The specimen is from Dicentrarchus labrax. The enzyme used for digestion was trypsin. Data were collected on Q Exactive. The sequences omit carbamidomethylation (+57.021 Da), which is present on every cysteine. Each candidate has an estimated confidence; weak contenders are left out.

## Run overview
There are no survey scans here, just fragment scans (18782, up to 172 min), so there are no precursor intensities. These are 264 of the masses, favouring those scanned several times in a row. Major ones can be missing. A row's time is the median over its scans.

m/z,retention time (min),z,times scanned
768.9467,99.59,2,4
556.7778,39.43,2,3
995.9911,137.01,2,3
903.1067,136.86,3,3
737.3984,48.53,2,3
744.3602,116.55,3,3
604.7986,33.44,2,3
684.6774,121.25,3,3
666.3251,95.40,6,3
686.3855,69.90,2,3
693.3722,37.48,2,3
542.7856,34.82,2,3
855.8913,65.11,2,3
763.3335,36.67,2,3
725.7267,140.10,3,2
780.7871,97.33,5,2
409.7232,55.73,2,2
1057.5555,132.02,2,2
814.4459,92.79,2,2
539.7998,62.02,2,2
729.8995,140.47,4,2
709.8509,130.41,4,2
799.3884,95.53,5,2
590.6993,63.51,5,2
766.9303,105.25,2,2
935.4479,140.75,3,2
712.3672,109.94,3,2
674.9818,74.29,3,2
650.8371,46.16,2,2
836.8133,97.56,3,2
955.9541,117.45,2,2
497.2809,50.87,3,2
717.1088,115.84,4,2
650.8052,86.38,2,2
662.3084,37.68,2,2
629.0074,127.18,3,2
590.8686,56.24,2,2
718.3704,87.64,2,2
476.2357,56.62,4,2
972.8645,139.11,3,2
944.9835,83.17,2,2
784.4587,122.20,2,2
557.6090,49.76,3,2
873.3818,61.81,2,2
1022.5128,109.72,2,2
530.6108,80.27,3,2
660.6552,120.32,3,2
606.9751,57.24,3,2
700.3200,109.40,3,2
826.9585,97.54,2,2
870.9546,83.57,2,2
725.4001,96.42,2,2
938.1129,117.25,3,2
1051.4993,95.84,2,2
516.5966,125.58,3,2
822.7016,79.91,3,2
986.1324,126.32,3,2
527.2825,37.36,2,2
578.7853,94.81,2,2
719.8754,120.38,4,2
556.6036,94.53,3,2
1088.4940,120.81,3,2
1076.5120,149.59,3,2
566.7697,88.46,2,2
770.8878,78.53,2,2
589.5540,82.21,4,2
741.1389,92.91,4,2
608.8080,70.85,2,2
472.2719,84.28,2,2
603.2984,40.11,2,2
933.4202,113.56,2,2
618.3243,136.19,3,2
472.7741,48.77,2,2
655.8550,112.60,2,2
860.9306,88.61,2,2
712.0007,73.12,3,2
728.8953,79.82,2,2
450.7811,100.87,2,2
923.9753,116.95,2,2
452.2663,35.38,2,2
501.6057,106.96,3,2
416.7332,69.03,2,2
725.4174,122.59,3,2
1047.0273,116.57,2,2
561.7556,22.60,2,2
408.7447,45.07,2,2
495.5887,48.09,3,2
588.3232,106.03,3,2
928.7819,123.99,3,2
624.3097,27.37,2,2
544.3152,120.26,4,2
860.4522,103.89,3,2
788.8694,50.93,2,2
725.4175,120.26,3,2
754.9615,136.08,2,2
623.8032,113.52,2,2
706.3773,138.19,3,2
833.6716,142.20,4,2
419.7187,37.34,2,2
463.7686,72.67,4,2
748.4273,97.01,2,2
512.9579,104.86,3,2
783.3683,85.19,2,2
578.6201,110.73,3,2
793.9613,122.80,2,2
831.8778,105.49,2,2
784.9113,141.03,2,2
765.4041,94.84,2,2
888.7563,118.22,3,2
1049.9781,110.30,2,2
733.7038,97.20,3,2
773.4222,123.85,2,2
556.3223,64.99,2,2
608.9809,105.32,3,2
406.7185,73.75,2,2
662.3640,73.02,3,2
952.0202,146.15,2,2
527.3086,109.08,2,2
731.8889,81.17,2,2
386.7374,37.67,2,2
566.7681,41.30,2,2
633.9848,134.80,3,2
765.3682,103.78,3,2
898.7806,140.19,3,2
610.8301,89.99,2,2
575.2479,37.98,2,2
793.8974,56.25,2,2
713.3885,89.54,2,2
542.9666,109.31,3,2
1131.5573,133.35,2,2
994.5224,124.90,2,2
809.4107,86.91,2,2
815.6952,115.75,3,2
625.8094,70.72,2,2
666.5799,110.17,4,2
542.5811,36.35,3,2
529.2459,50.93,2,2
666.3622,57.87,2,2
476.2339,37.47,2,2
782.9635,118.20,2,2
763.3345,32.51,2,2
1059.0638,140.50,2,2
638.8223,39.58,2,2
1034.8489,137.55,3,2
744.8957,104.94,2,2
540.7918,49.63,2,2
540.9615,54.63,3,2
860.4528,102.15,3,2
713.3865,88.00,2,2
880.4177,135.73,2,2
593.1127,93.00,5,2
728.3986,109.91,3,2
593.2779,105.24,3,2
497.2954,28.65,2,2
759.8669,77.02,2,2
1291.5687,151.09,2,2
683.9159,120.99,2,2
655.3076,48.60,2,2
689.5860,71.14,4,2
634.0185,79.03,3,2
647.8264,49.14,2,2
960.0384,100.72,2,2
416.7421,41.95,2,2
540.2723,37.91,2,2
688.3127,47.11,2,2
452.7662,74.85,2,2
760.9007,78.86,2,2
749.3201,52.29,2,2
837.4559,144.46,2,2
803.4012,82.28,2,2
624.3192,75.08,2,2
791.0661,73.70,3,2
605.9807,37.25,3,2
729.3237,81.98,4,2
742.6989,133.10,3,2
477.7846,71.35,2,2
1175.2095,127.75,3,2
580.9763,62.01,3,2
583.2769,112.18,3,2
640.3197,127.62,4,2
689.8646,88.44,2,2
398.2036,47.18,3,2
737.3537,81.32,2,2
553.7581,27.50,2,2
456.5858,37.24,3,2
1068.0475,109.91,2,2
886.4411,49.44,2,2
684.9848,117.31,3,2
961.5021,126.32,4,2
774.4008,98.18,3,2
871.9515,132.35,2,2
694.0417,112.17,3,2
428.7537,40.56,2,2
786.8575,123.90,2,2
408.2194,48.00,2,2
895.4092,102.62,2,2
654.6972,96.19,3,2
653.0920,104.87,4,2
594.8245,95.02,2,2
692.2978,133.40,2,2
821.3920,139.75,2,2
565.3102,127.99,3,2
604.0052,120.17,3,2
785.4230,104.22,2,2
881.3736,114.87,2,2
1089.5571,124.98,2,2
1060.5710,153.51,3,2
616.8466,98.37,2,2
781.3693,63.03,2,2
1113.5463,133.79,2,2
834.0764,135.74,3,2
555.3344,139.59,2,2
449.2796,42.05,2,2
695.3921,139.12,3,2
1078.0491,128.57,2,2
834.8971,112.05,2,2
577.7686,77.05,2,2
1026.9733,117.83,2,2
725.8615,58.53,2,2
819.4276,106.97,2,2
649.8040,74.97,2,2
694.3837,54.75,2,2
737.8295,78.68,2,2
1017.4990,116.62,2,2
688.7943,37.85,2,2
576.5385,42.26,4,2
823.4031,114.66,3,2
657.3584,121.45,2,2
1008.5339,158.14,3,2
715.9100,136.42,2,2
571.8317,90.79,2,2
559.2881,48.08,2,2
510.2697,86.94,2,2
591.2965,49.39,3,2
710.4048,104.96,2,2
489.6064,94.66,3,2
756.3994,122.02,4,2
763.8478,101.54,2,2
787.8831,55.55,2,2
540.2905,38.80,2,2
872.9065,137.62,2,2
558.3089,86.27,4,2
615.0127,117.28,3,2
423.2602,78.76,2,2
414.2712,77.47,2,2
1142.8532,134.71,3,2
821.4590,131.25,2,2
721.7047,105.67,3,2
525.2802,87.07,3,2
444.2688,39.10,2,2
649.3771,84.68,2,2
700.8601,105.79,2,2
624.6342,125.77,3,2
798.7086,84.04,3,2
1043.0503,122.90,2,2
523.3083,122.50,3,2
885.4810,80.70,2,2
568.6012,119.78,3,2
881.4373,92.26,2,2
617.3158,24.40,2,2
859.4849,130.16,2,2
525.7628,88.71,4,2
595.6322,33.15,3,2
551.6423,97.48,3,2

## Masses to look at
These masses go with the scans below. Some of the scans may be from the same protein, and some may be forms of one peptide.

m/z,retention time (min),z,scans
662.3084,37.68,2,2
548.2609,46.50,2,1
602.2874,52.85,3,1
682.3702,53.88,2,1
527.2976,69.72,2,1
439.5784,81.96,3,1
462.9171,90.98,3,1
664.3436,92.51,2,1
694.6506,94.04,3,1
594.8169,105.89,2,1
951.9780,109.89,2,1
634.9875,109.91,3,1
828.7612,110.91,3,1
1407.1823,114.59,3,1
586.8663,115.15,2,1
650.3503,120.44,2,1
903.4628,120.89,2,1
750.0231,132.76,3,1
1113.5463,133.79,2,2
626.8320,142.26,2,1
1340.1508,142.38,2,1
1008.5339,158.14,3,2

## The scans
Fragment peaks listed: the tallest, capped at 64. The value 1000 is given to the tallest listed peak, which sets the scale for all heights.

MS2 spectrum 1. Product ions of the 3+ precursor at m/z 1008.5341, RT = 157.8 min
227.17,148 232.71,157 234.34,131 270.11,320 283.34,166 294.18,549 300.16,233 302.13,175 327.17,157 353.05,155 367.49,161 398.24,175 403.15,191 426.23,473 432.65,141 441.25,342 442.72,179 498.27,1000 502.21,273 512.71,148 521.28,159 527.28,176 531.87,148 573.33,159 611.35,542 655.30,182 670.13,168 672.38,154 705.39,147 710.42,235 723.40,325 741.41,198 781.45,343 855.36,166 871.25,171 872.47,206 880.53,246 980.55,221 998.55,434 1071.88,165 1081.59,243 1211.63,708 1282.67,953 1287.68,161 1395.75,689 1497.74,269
Assignment: TGPAVTTLSAVTEAESLIADSEVAVIGFFK
ID confidence: 0.99
Other contenders: -
Annotation: y_2 294.18 | y_3 441.25 | y_4 498.27 | y_5 611.35 | y_6 710.42 | y_7 781.45 | y_8 880.53 | y_11 1211.63 | y_12 1282.67 | y_13 1395.75 | b_4 327.17 | b_5 426.23 | b_6 527.28 | b_8 741.41 | b_11 998.55 | b_8-H2O 723.40 | b_11-H2O 980.55 | b_12-H2O 1081.59 | b_16-H2O 1497.74 | a_5 398.24 | internal LI 227.17 | internal IAD 300.16 | internal TEA 302.13 | internal ADSE 403.15

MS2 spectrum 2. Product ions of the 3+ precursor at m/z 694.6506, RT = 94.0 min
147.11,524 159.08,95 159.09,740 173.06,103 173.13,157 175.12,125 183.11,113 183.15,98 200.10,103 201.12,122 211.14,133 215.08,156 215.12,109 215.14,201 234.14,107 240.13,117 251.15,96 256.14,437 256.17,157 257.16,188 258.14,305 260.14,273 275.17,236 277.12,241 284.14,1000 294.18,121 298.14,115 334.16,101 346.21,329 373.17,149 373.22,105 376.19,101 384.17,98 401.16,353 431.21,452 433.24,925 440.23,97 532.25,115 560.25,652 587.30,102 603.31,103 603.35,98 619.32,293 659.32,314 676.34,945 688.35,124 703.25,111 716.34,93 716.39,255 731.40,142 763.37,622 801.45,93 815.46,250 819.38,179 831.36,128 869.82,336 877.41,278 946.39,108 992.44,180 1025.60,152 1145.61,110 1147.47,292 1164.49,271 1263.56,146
Assignment: MKPWFEVGDDNSGWSAQK
ID confidence: 0.99
Other contenders: -
Annotation: y_1 147.11 | y_2 275.17 | y_3 346.21 | y_4 433.24 | y_5 619.32 | y_6 676.34 | y_7 763.37 | y_8 877.41 | y_9 992.44 | y_11 1164.49 | y_12 1263.56 | b_2 260.14 | b_6 819.38 | y_2-H2O 257.16 | y_2-NH3 258.14 | y_6-NH3 659.32 | y_11-NH3 1147.47 | internal SA 159.08 | internal GD 173.06 | internal AQ 200.10 | internal PW-CO 256.14 | internal FE 277.12 | internal PW 284.14 | internal WF 334.16 | internal FEV 376.19 | internal EVGD 401.16 | internal PWF 431.21 | internal PWFE 560.25 | internal PWFEVG 716.34 | imm(W) 159.09

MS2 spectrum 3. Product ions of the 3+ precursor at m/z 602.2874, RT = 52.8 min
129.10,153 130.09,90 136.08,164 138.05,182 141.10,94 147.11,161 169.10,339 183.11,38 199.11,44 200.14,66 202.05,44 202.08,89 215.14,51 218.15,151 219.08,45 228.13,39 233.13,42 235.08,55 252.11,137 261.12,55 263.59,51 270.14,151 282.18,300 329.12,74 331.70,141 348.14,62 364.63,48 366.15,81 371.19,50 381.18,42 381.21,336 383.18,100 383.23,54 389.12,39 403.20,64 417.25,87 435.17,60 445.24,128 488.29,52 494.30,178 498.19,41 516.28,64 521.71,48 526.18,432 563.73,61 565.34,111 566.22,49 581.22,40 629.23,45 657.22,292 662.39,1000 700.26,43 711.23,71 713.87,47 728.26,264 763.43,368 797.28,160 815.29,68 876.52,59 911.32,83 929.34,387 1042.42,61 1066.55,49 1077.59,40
Assignment: HNNCMASNLTPAIYAK
ID confidence: 0.99
Other contenders: -
Annotation: y_1 147.11 | y_2 218.15 | y_3 381.21 | y_4 494.30 | y_5 565.34 | y_6 662.39 | y_6++ 331.70 | y_7 763.43 | y_8 876.52 | y_10 1077.59 | b_2 252.11 | b_3 366.15 | b_4 526.18 | b_4++ 263.59 | b_5 657.22 | b_5++ 329.12 | b_6 728.26 | b_6++ 364.63 | b_7 815.29 | b_8 929.34 | b_9 1042.42 | b_9++ 521.71 | y_1-H2O 129.10 | y_1-NH3 130.09 | y_2-H2O 200.14 | b_2-NH3 235.08 | b_3-H2O 348.14 | b_6-NH3 711.23 | b_7-H2O 797.28 | b_8-H2O 911.32 | b_10-NH3++ 563.73 | a_4 498.19 | a_5 629.23 | a_6 700.26 | internal PA-CO 141.10 | internal PA 169.10 | internal TP 199.11 | internal SN 202.08 | internal LT 215.14 | internal NL 228.13 | internal TPA 270.14 | internal PAI 282.18 | internal LTPA 383.23 | internal NNC 389.12 | internal PAIY 445.24 | internal PAIYA 516.28 | imm(Y) 136.08

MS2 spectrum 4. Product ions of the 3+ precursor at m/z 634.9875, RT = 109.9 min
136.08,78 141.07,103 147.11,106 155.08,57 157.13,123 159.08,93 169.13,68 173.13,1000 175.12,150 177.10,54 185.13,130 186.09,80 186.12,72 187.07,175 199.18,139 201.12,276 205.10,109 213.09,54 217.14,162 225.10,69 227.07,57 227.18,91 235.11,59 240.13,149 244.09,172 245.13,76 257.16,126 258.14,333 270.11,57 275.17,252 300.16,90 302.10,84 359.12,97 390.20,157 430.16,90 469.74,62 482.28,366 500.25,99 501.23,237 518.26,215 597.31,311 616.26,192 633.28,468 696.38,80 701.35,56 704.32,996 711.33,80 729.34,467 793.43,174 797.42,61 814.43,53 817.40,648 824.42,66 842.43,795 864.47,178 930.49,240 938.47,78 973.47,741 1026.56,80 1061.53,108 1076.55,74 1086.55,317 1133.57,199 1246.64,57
Assignment: KEQDDLLMLLADQDQK
ID confidence: 0.99
Other contenders: -
Annotation: y_1 147.11 | y_2 275.17 | y_3 390.20 | y_4 518.26 | y_5 633.28 | y_6 704.32 | y_7 817.40 | y_8 930.49 | y_9 1061.53 | b_2 258.14 | b_4 501.23 | b_5 616.26 | b_6 729.34 | b_7 842.43 | b_8 973.47 | b_9 1086.55 | y_2-H2O 257.16 | y_4-H2O 500.25 | b_2-H2O 240.13 | b_6-H2O 711.33 | b_7-H2O 824.42 | a_6 701.35 | a_7 814.43 | internal LA-CO 157.13 | internal AD-CO 159.08 | internal LA 185.13 | internal AD 187.07 | internal LL-CO 199.18 | internal LM-CO 217.14 | internal LL 227.18 | internal QD 244.09 | internal LM 245.13 | internal LAD 300.16 | internal QDD 359.12 | internal ADQD 430.16

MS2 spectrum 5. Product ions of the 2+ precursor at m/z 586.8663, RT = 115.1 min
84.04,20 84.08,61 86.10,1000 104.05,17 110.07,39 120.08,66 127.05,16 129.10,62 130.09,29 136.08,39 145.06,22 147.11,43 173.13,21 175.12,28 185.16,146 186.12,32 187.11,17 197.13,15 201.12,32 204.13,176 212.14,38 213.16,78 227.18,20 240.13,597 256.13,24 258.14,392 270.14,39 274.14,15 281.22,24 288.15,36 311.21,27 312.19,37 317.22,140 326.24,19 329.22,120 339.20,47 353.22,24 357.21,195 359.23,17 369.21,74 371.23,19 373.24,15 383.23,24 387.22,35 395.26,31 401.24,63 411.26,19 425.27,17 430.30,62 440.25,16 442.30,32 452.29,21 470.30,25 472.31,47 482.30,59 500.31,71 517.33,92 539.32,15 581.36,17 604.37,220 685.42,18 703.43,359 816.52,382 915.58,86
Assignment: GSLVIVSSLLGK
ID confidence: 0.99
Other contenders: -
Annotation: y_1 147.11 | y_2 204.13 | y_3 317.22 | y_4 430.30 | y_5 517.33 | y_6 604.37 | y_7 703.43 | y_8 816.52 | y_9 915.58 | b_2 145.06 | b_3 258.14 | b_4 357.21 | b_5 470.30 | y_1-H2O 129.10 | y_1-NH3 130.09 | y_2-H2O 186.12 | y_2-NH3 187.11 | y_5-NH3 500.31 | y_7-H2O 685.42 | b_2-H2O 127.05 | b_3-H2O 240.13 | b_4-H2O 339.20 | b_5-H2O 452.29 | a_4 329.22 | a_5 442.30 | internal SL-CO 173.13 | internal LV-CO 185.16 | internal SL 201.12 | internal LV 213.16 | internal LL 227.18 | internal VSS-H2O 256.13 | internal SSL-H2O 270.14 | internal VSS 274.14 | internal SSL 288.15 | internal LVI 326.24 | internal SLLG 371.23 | internal IVSS 387.22 | internal SSLL 401.24 | imm(K-NH3) 84.08 | imm(L/I) 86.10

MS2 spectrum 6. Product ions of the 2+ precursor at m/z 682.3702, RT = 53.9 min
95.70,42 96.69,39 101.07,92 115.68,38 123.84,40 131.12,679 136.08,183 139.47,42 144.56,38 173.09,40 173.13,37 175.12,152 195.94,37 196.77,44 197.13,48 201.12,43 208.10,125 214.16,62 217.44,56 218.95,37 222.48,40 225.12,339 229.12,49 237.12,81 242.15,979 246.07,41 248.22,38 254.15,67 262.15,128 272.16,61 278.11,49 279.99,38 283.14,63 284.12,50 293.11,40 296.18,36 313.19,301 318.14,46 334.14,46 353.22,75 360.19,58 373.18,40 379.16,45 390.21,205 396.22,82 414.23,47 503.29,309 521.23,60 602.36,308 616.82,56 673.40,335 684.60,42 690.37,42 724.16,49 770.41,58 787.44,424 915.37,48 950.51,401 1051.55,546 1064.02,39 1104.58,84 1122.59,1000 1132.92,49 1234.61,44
Assignment: LQATYNAVIQSR
ID confidence: 0.99
Other contenders: -
Annotation: y_1 175.12 | y_2 262.15 | y_3 390.21 | y_4 503.29 | y_5 602.36 | y_6 673.40 | y_7 787.44 | y_8 950.51 | y_9 1051.55 | y_10 1122.59 | b_2 242.15 | b_3 313.19 | b_4 414.23 | y_3-NH3 373.18 | y_7-NH3 770.41 | y_10-H2O 1104.58 | y_11-H2O++ 616.82 | b_2-NH3 225.12 | b_4-H2O 396.22 | a_2 214.16 | internal AT 173.09 | internal YN 278.11 | internal TYN 379.16 | imm(Q) 101.07 | imm(Y) 136.08

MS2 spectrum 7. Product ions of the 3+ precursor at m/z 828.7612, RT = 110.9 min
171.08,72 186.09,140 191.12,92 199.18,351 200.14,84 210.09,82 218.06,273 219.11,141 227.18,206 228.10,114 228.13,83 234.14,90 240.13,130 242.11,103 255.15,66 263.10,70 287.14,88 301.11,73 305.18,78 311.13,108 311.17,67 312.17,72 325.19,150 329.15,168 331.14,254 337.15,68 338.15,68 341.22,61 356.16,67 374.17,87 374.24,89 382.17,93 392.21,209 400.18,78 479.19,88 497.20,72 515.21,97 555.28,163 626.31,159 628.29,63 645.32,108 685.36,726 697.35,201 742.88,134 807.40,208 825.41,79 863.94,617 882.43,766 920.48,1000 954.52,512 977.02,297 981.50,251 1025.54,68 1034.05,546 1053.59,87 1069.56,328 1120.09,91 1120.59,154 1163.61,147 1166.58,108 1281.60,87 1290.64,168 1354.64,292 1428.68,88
Assignment: ASSTANIILEDCRVPLGNMLGPR
ID confidence: 0.99
Other contenders: -
Annotation: y_9 954.52 | y_10 1053.59 | y_12++ 685.36 | y_13++ 742.88 | y_14++ 807.40 | y_15++ 863.94 | y_16++ 920.48 | y_17++ 977.02 | y_18++ 1034.05 | y_19++ 1069.56 | y_20++ 1120.09 | y_21++ 1163.61 | b_7 645.32 | y_2-NH3 255.15 | y_3-NH3 312.17 | y_18-NH3++ 1025.54 | b_3-H2O 228.10 | b_4-H2O 329.15 | b_5-H2O 400.18 | b_6-NH3 515.21 | b_7-NH3 628.29 | internal AN 186.09 | internal II-CO 199.18 | internal NI-CO 200.14 | internal II 227.18 | internal NI 228.13 | internal TAN 287.14 | internal NII 341.22 | internal STAN 374.17 | y_20++ M+1 1120.59

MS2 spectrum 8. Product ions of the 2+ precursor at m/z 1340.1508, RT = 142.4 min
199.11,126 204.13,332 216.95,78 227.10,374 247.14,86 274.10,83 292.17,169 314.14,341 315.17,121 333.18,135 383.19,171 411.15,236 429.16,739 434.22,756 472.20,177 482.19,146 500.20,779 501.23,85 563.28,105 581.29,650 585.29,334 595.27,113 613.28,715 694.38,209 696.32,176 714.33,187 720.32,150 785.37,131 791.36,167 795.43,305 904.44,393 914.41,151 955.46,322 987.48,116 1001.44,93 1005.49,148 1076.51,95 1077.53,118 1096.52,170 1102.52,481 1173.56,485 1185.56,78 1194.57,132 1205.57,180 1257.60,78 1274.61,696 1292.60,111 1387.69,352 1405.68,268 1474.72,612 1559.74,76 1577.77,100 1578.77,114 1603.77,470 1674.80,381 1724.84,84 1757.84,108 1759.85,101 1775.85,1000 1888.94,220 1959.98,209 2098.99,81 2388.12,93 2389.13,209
Assignment: YKPESDAITAESITAFCTLFTEGK
ID confidence: 0.99
Other contenders: -
Annotation: y_2 204.13 | y_3 333.18 | y_4 434.22 | y_5 581.29 | y_6 694.38 | y_7 795.43 | y_8 955.46 | y_9 1102.52 | y_10 1173.56 | y_11 1274.61 | y_12 1387.69 | y_13 1474.72 | y_14 1603.77 | y_15 1674.80 | y_16 1775.85 | y_17 1888.94 | y_18 1959.98 | y_22 2388.12 | y_22++ 1194.57 | b_2 292.17 | b_6 720.32 | b_7 791.36 | b_8 904.44 | b_9 1005.49 | b_11 1205.57 | b_12 1292.60 | b_13 1405.68 | b_15 1577.77 | b_16 1724.84 | b_19 2098.99 | y_3-H2O 315.17 | y_5-H2O 563.28 | y_16-H2O 1757.84 | y_22-H2O++ 1185.56 | b_4-NH3 501.23 | b_9-H2O 987.48 | internal PE-CO 199.11 | internal PE 227.10 | internal SDA 274.10 | internal PES 314.14 | internal PESD 429.16 | internal PESDA 500.20 | internal PESDAI 613.28 | b_15 M+1 1578.77 | y_22 M+1 2389.13

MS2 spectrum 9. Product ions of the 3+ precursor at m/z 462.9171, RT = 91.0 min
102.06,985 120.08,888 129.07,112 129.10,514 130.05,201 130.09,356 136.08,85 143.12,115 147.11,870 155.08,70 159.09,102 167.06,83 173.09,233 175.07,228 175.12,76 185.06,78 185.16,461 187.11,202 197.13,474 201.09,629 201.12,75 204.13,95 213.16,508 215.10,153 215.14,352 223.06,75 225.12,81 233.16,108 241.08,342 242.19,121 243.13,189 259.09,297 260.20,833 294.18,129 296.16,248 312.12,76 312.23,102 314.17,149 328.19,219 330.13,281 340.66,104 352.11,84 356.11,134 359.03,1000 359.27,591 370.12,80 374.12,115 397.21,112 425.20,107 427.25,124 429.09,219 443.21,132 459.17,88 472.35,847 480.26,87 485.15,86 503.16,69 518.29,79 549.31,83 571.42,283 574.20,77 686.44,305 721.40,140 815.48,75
Assignment: EIAEEEDVLVLK
ID confidence: 0.99
Other contenders: -
Annotation: y_1 147.11 | y_2 260.20 | y_3 359.27 | y_4 472.35 | y_5 571.42 | y_6 686.44 | y_7 815.48 | b_2 243.13 | b_3 314.17 | b_4 443.21 | y_1-H2O 129.10 | y_1-NH3 130.09 | y_2-H2O 242.19 | b_2-H2O 225.12 | b_3-H2O 296.16 | b_4-H2O 425.20 | a_1 102.06 | a_2 215.14 | internal AEE-H2O 312.12 | internal VLV 312.23 | internal DVL 328.19 | internal AEE 330.13 | internal EED-H2O 356.11 | internal EED 374.12 | internal DVLV 427.25 | internal AEEE 459.17 | internal EEED 503.16

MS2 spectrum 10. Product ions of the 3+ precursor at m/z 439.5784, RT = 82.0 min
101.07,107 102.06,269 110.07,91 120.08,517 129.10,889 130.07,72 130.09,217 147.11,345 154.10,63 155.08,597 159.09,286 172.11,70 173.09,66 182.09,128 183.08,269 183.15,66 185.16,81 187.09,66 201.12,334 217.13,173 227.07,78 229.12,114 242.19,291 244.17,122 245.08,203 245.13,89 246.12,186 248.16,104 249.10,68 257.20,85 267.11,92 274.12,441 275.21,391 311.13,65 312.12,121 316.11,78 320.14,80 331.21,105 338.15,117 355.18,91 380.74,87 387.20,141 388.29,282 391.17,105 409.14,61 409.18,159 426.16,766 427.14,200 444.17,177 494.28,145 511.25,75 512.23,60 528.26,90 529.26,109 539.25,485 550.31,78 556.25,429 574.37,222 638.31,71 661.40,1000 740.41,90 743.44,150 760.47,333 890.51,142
Assignment: QAEDIVSWLKK
ID confidence: 0.99
Other contenders: -
Annotation: y_1 147.11 | y_2 275.21 | y_3 388.29 | y_4 574.37 | y_5 661.40 | y_5++ 331.21 | y_6 760.47 | y_6++ 380.74 | b_4 444.17 | y_1-H2O 129.10 | y_1-NH3 130.09 | y_2-H2O 257.20 | y_6-NH3 743.44 | y_9-H2O++ 550.31 | b_2-H2O 182.09 | b_2-NH3 183.08 | b_3-H2O 311.13 | b_3-NH3 312.12 | b_4-H2O 426.16 | b_4-NH3 427.14 | b_5-H2O 539.25 | b_6-H2O 638.31 | a_1 101.07 | a_2 172.11 | internal DI-CO 201.12 | internal ED-H2O 227.07 | internal DI 229.12 | internal LK 242.19 | internal ED 245.08 | internal SW-CO 246.12 | internal SW 274.12 | internal AED 316.11 | internal SWL 387.20 | imm(E) 102.06 | imm(W) 159.09
Probably mixed in: EHAAFPLPFIRPETK, 4+, precursor 438.99. Ions: y_2 248.16 | b_2 267.11 | b_3 338.15 | b_4 409.18 | b_5 556.25 | y_7 890.51

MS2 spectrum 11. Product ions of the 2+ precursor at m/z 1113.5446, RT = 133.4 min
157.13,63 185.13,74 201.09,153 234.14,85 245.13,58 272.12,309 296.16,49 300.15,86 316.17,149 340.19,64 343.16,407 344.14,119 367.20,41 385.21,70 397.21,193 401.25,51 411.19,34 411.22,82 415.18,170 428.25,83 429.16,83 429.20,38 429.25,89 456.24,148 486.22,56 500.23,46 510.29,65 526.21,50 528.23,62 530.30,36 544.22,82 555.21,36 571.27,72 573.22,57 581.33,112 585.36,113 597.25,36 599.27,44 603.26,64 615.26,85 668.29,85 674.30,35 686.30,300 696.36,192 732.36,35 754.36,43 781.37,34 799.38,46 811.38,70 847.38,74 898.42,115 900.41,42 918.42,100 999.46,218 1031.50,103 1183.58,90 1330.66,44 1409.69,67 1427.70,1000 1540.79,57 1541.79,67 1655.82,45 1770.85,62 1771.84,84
Assignment: AAEAIDDIPFAITSDDAIYSK
ID confidence: 0.98
Other contenders: -
Annotation: y_2 234.14 | y_3 397.21 | y_4 510.29 | y_5 581.33 | y_6 696.36 | y_7 811.38 | y_8 898.42 | y_9 999.46 | y_11 1183.58 | y_12 1330.66 | y_13 1427.70 | y_14 1540.79 | y_15 1655.82 | y_16 1770.85 | b_3 272.12 | b_4 343.16 | b_5 456.24 | b_6 571.27 | b_7 686.30 | b_8 799.38 | y_13-H2O 1409.69 | b_7-H2O 668.29 | b_8-H2O 781.37 | a_5 428.25 | internal AI-CO 157.13 | internal AI 185.13 | internal AE 201.09 | internal PF 245.13 | internal AID 300.15 | internal PFA 316.17 | internal IDD 344.14 | internal AEAI 385.21 | internal AIDD 415.18 | internal EAID 429.20 | internal IPFA 429.25 | internal PFAIT 530.30 | y_14 M+1 1541.79 | y_16 M+1 1771.84

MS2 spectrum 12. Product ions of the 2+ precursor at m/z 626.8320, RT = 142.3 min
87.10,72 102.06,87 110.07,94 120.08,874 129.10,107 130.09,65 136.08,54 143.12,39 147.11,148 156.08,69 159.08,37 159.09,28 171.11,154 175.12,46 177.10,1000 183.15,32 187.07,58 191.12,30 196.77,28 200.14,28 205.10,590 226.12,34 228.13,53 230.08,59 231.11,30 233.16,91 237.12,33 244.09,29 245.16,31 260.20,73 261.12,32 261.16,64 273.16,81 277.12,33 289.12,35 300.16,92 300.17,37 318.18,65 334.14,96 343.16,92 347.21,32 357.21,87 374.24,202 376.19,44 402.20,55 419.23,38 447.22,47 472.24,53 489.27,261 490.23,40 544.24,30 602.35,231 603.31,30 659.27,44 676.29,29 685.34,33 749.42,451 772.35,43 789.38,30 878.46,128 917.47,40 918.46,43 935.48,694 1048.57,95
Assignment: GFLGEFLDNLK
ID confidence: 0.99
Other contenders: -
Annotation: y_1 147.11 | y_2 260.20 | y_3 374.24 | y_4 489.27 | y_5 602.35 | y_6 749.42 | y_7 878.46 | y_8 935.48 | y_9 1048.57 | b_2 205.10 | b_3 318.18 | y_1-H2O 129.10 | y_1-NH3 130.09 | y_3-NH3 357.21 | y_4-NH3 472.24 | y_8-H2O 917.47 | y_8-NH3 918.46 | b_3-H2O 300.17 | a_2 177.10 | internal LG-CO 143.12 | internal GE-CO 159.08 | internal LG 171.11 | internal GE 187.07 | internal NL-CO 200.14 | internal NL 228.13 | internal DN 230.08 | internal FL-CO 233.16 | internal FL 261.16 | internal EF 277.12 | internal LGE 300.16 | internal GEF 334.14 | internal LDN 343.16 | internal FLD 376.19 | internal FLGE 447.22 | internal FLDN 490.23 | imm(E) 102.06 | imm(F) 120.08

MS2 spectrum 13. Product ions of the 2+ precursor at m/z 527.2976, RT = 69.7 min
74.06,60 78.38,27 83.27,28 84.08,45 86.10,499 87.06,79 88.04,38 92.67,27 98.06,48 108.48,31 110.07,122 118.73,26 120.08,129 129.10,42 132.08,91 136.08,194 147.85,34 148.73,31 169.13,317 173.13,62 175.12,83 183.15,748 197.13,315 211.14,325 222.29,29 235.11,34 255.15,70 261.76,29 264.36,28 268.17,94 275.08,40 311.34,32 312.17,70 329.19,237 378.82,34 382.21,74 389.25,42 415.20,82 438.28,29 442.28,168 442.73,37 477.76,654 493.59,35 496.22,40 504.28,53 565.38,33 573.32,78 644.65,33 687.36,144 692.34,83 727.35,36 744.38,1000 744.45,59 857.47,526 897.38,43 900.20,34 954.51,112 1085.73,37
Assignment: VPLGNMLGPR
ID confidence: 0.99
Other contenders: -
Annotation: y_1 175.12 | y_3 329.19 | y_4 442.28 | y_5 573.32 | y_6 687.36 | y_7 744.38 | y_8 857.47 | y_9 954.51 | y_9++ 477.76 | b_2 197.13 | y_2-NH3 255.15 | y_3-NH3 312.17 | y_7-NH3 727.35 | a_2 169.13 | internal PL-CO 183.15 | internal PL 211.14 | internal PLG 268.17 | internal PLGN 382.21 | imm(L/I) 86.10 | imm(N) 87.06

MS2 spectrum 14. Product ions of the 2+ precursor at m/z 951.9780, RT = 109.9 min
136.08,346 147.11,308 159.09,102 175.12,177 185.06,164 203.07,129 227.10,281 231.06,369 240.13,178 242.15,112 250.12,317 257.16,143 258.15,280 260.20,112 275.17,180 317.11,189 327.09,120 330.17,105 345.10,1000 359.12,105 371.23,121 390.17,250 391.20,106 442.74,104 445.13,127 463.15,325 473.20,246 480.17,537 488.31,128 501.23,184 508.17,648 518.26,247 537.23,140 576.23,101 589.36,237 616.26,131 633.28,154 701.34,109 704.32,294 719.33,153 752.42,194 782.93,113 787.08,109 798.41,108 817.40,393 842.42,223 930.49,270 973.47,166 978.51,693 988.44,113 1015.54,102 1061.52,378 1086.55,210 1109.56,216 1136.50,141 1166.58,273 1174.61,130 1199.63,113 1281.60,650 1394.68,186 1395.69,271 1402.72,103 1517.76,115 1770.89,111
The same neutral mass as scan 4, at another charge and at about the same time. Recurring here: that scan's y_1, y_2, y_4, y_5, y_6, y_7, y_8 and y_9.
Assignment: KEQDDLLMLLADQDQK
ID confidence: 0.99
Other contenders: -
Annotation: y_1 147.11 | y_2 275.17 | y_4 518.26 | y_5 633.28 | y_6 704.32 | y_7 817.40 | y_8 930.49 | y_9 1061.52 | y_10 1174.61 | y_12 1402.72 | y_13 1517.76 | b_2 258.15 | b_4 501.23 | b_5 616.26 | b_7 842.42 | b_8 973.47 | b_9 1086.55 | b_10 1199.63 | y_2-H2O 257.16 | b_2-H2O 240.13 | internal QDD 359.12

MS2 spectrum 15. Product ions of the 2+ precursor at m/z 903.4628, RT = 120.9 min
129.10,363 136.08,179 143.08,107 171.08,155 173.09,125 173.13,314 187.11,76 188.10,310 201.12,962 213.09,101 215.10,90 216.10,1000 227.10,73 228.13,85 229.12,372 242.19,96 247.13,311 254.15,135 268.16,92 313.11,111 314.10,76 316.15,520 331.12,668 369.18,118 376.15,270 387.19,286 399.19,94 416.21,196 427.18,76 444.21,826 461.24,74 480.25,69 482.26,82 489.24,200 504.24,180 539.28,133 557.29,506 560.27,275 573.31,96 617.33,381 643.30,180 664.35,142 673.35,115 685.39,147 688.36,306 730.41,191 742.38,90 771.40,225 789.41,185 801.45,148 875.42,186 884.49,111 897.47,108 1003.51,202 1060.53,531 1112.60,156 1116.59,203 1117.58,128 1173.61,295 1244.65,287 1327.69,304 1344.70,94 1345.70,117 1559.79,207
Assignment: not identified

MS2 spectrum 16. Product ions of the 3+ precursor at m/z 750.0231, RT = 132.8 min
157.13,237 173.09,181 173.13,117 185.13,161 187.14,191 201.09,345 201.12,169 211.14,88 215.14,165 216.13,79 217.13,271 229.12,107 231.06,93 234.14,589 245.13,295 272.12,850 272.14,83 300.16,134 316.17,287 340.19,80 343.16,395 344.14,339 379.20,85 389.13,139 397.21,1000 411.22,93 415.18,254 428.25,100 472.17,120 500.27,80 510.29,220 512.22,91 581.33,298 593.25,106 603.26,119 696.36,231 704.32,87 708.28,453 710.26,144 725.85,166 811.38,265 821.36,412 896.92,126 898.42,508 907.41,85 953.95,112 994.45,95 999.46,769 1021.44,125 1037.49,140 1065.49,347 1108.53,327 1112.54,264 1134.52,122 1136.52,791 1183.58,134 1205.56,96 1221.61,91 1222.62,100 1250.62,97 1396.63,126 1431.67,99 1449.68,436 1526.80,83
Against scan 11, the neutral mass is about 21.97 Da heavier. The peaks in common include that scan's y_3, y_4, y_5, y_6, y_7, y_8, y_9 and y_11. Shifted by that mass: scan 11's b_6 to 593.25, b_7 to 708.28, b_8 to 821.36.
Assignment: AAEAIDDIPFAITSDDAIYSK with a sodium ion in place of a proton (+21.982 Da) (unlocalised)
ID confidence: 0.90
Other contenders: -
Annotation: y_2 234.14 | y_3 397.21 | y_4 510.29 | y_5 581.33 | y_6 696.36 | y_7 811.38 | y_8 898.42 | y_9 999.46 | y_10 1112.54 | y_11 1183.58 | y_16++ 896.92 | b_3 272.12 | b_4 343.16 | b_6 593.25 | b_7 708.28 | b_8 821.36 | b_10 1065.49 | b_11 1136.52 | y_2-H2O 216.13 | y_3-H2O 379.20 | a_10 1037.49 | a_11 1108.53 | internal AI-CO 157.13 | internal AE-CO 173.09 | internal AI 185.13 | internal IT-CO 187.14 | internal AE 201.09 | internal DI-CO 201.12 | internal IP 211.14 | internal IT 215.14 | internal PF-CO 217.13 | internal DI 229.12 | internal DD 231.06 | internal PF 245.13 | internal DAI 300.16 | internal PFA 316.17 | internal SDDA 389.13 | internal DDAI 415.18

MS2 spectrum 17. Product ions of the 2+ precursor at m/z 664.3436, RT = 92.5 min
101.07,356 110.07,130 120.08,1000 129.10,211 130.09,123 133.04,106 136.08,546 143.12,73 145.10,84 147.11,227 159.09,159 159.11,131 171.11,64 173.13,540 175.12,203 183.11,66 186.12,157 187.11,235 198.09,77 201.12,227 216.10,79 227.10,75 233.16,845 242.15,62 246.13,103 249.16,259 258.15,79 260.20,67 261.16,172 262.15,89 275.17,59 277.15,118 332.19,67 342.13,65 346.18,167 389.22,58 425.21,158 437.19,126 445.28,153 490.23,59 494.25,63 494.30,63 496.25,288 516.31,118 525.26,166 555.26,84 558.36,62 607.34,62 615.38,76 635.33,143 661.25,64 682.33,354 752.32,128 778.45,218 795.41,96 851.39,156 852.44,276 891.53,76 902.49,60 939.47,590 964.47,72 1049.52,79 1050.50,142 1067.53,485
Assignment: FIQSGLWAYSR
ID confidence: 0.99
Other contenders: -
Annotation: y_1 175.12 | y_2 262.15 | y_3 425.21 | y_4 496.25 | y_5 682.33 | y_6 795.41 | y_7 852.44 | y_8 939.47 | y_9 1067.53 | b_2 261.16 | b_3 389.22 | y_9-NH3 1050.50 | y_9-H2O++ 525.26 | a_2 233.16 | internal GL-CO 143.12 | internal GL 171.11 | internal QS-H2O 198.09 | internal QS 216.10 | internal IQ 242.15 | internal SGL 258.15 | imm(Q) 101.07 | imm(F) 120.08 | imm(Y) 136.08 | imm(W) 159.09

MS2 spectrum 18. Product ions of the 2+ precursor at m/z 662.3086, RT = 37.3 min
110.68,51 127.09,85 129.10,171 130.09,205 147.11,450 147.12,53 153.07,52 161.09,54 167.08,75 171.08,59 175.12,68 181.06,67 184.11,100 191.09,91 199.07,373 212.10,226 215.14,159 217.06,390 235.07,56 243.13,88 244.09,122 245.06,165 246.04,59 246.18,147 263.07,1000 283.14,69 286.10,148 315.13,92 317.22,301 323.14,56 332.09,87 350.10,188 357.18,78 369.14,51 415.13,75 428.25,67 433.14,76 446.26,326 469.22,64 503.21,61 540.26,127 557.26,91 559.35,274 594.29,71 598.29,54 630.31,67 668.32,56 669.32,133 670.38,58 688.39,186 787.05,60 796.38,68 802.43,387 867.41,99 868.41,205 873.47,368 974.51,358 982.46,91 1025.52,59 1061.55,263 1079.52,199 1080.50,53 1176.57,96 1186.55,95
Assignment: M[+15.9949]DSTANEIEAVK
ID confidence: 0.99
Other contenders: -
Annotation: y_1 147.11 | y_2 246.18 | y_3 317.22 | y_4 446.26 | y_5 559.35 | y_6 688.39 | y_7 802.43 | y_8 873.47 | y_9 974.51 | y_10 1061.55 | y_11 1176.57 | b_2 263.07 | b_3 350.10 | y_1-H2O 129.10 | y_1-NH3 130.09 | y_4-H2O 428.25 | y_6-H2O 670.38 | b_2-CH4SO 199.07 | b_2-H2O 245.06 | b_3-CH4SO 286.10 | b_3-H2O 332.09 | b_4-H2O 433.14 | a_2 235.07 | prec-CH4SO++ 630.31 | internal NE 244.09 | internal ANE 315.13 | internal NEI 357.18
Probably mixed in: LEPNAQAQMYR, 2+, precursor 660.82. Ions: y_1 175.12 | b_2 243.13 | y_3 469.22 | y_5 668.32 | y_6 796.38 | y_7 867.41

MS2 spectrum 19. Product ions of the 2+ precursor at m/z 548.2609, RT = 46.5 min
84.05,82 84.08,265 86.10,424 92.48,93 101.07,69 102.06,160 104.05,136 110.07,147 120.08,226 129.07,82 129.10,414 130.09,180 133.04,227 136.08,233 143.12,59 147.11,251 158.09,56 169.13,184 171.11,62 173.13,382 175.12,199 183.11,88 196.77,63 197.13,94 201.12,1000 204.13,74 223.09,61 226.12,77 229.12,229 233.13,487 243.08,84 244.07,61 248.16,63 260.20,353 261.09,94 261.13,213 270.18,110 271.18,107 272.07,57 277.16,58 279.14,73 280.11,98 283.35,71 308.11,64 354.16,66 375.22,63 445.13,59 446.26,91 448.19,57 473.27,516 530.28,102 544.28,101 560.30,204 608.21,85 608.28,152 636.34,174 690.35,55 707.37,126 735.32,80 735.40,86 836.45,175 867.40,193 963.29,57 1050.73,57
Assignment: VECFNADLK
ID confidence: 0.99
Other contenders: -
Annotation: y_1 147.11 | y_2 260.20 | y_3 375.22 | y_4 446.26 | y_5 560.30 | y_6 707.37 | y_7 867.40 | b_2 229.12 | y_1-H2O 129.10 | y_1-NH3 130.09 | y_6-NH3 690.35 | a_2 201.12 | internal FNAD 448.19 | imm(E-H2O) 84.05 | imm(K-NH3) 84.08 | imm(L/I) 86.10 | imm(E) 102.06 | imm(F) 120.08 | imm(C(cam)) 133.04

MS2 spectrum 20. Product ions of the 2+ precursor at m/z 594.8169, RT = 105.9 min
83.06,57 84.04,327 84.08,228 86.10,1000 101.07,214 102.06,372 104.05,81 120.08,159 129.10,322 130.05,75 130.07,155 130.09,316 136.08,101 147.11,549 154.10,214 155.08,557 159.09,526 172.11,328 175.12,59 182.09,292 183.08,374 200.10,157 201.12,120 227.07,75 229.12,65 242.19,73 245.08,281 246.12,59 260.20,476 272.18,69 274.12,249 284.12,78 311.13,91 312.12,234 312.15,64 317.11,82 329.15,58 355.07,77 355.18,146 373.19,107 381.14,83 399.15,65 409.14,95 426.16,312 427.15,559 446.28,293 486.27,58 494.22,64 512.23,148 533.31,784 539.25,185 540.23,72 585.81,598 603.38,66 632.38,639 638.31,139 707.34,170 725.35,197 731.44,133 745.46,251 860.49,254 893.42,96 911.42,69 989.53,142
Compared with scan 10, the neutral mass is about 128.09 Da lighter. Recurring here: scan 10's y_1. Moved by the same mass: scan 10's y_3 to 260.20 (y_2 here), y_4 to 446.28 (y_3 here), y_5 to 533.31 (y_4 here), y_6 to 632.38 (y_5 here).
Assignment: QAEDIVSWLK
ID confidence: 0.99
Other contenders: -
Annotation: y_1 147.11 | y_2 260.20 | y_3 446.28 | y_4 533.31 | y_5 632.38 | y_6 745.46 | y_7 860.49 | y_8 989.53 | b_2 200.10 | b_3 329.15 | y_1-H2O 129.10 | y_1-NH3 130.09 | y_2-H2O 242.19 | b_2-H2O 182.09 | b_2-NH3 183.08 | b_3-H2O 311.13 | b_3-NH3 312.12 | b_4-H2O 426.16 | b_4-NH3 427.15 | b_5-H2O 539.25 | b_5-NH3 540.23 | b_6-H2O 638.31 | b_7-H2O 725.35 | b_8-H2O 911.42 | a_1 101.07 | a_2 172.11 | prec-H2O++ 585.81 | internal DI-CO 201.12 | internal ED-H2O 227.07 | internal DI 229.12 | internal ED 245.08 | internal SW-CO 246.12 | internal SW 274.12 | internal VSW-H2O 355.18 | internal VSW 373.19 | internal IVSW 486.27 | imm(E-H2O) 84.04 | imm(K-NH3) 84.08 | imm(L/I) 86.10 | imm(E) 102.06 | imm(W) 159.09

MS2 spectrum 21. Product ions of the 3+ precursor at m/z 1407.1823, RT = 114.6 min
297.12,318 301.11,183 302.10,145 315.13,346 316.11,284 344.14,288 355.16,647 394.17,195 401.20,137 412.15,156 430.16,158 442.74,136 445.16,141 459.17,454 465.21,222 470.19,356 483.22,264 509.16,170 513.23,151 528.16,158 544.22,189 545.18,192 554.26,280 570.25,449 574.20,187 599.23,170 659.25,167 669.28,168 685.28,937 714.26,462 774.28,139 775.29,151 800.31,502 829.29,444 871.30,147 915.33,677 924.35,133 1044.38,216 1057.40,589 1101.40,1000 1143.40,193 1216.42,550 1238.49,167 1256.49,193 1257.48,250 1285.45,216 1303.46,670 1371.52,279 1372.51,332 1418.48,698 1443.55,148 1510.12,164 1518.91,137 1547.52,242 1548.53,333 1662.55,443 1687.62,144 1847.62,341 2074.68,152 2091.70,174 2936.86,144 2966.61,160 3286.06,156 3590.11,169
Assignment: EGGAPAADDEDDLDAEDLDDVDEGQDEDSDGEDDDGHDEL
ID confidence: 0.99
Other contenders: -
Annotation: y_4 513.23 | y_5 570.25 | y_6 685.28 | y_7 800.31 | y_8 915.33 | y_9 1044.38 | y_10 1101.40 | y_11 1216.42 | y_12 1303.46 | y_13 1418.48 | y_14 1547.52 | y_15 1662.55 | y_17 1847.62 | y_19 2091.70 | b_4 315.13 | b_6 483.22 | b_7 554.26 | b_8 669.28 | b_12 1143.40 | b_13 1256.49 | b_14 1371.52 | y_12-H2O 1285.45 | y_19-NH3 2074.68 | b_4-H2O 297.12 | b_5-H2O 394.17 | b_6-H2O 465.21 | b_13-H2O 1238.49 | internal GQD 301.11 | internal ADD 302.10 | internal DAE 316.11 | internal DDL 344.14 | internal PAAD 355.16 | internal DEGQ 430.16 | internal DDVD 445.16 | internal DDLD 459.17 | internal PAADD 470.19 | internal PAADDE 599.23 | b_13 M+1 1257.48 | b_14 M+1 1372.51 | y_14 M+1 1548.53

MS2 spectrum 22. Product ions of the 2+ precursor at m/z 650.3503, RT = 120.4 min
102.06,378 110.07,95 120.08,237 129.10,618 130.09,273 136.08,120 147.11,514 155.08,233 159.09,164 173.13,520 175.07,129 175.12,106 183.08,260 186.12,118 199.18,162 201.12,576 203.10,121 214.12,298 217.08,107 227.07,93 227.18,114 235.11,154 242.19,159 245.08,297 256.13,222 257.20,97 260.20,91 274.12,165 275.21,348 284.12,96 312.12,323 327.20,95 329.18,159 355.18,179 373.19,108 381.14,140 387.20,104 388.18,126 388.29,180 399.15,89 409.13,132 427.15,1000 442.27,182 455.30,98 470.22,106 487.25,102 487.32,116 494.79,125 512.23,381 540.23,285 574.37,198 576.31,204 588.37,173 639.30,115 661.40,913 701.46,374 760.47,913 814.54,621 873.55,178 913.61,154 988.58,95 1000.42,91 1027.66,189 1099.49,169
Against scan 10, the neutral mass is about 17.03 Da lighter. The peaks in common include scan 10's y_1, y_2, y_3, y_4, y_5 and y_6. Shifted by that mass: that scan's b_4 to 427.15.
Assignment: [-17.0265]-QAEDIVSWLKK
ID confidence: 0.99
Other contenders: -
Annotation: y_1 147.11 | y_2 275.21 | y_3 388.29 | y_4 574.37 | y_5 661.40 | y_6 760.47 | y_7 873.55 | y_8 988.58 | y_8++ 494.79 | b_2 183.08 | b_3 312.12 | b_4 427.15 | b_5 540.23 | b_6 639.30 | y_1-H2O 129.10 | y_1-NH3 130.09 | y_2-H2O 257.20 | b_4-H2O 409.13 | a_2 155.08 | a_3 284.12 | a_4 399.15 | a_5 512.23 | internal ED-CO 217.08 | internal ED-H2O 227.07 | internal LK 242.19 | internal ED 245.08 | internal SW 274.12 | internal VSW-H2O 355.18 | internal VSW 373.19 | internal SWL 387.20 | imm(E) 102.06 | imm(W) 159.09
Probably mixed in: SSVNVLLTNLIK, 2+, precursor 650.89. Ions: b_2 175.07 | y_2 260.20 | b_4 388.18 | b_5 487.25 | y_4 487.32 | y_5 588.37 | y_6 701.46 | y_7 814.54 | y_8 913.61 | y_9 1027.66

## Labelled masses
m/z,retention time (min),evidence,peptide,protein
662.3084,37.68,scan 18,M[+15.9949]DSTANEIEAVK,PDI
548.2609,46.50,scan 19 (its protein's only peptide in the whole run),VECFNADLK,snx30 (rests on one peptide)
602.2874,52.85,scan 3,HNNCMASNLTPAIYAK,ckmt1
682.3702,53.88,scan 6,LQATYNAVIQSR,C-type lectin domain-containing protein (A0A8C4ELJ4)
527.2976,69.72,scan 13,VPLGNMLGPR,acads
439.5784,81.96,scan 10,QAEDIVSWLKK,PDI
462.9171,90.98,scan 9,EIAEEEDVLVLK,PDI
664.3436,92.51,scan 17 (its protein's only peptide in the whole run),FIQSGLWAYSR,si:ch211-210c8.6 (rests on one peptide)
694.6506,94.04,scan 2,MKPWFEVGDDNSGWSAQK,uso1
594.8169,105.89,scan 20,QAEDIVSWLK,PDI
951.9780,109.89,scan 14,KEQDDLLMLLADQDQK,uso1
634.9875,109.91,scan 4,KEQDDLLMLLADQDQK,uso1
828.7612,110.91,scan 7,ASSTANIILEDCRVPLGNMLGPR,acads
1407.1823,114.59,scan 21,EGGAPAADDEDDLDAEDLDDVDEGQDEDSDGEDDDGHDEL,PDI
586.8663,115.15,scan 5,GSLVIVSSLLGK,hsd11b1la
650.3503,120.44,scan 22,[-17.0265]-QAEDIVSWLKK,PDI
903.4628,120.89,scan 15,unknown,-
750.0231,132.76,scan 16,"AAEAIDDIPFAITSDDAIYSK plus a sodium ion in place of a proton (+21.982 Da), site not determined",PDI
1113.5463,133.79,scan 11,AAEAIDDIPFAITSDDAIYSK,PDI
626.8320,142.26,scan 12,GFLGEFLDNLK,Mitochondrial import inner membrane translocase subunit TIM44 (A0A8C4GLB9)
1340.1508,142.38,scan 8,YKPESDAITAESITAFCTLFTEGK,PDI
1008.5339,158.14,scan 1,TGPAVTTLSAVTEAESLIADSEVAVIGFFK,PDI

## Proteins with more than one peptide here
- Scans 1, 8, 9, 10, 11, 16, 18, 20, 21 and 22: 8 peptides of Protein disulfide-isomerase (PDI, U3LS30). These scans cover residues 17-28, 119-129, 131-160, 173-193, 325-348, 423-434 and 474-513 of its 513 residues.
- Scans 2, 4 and 14: 2 peptides of General vesicular transport factor p115 (uso1, A0A8C4F614). These scans cover residues 284-301 and 920-935 of its 972 residues.
- Scans 7 and 13: 2 peptides of Short-chain specific acyl-CoA dehydrogenase, mitochondrial (acads, A0A8C4H9R0). These scans cover residues 245-267 of its 422 residues.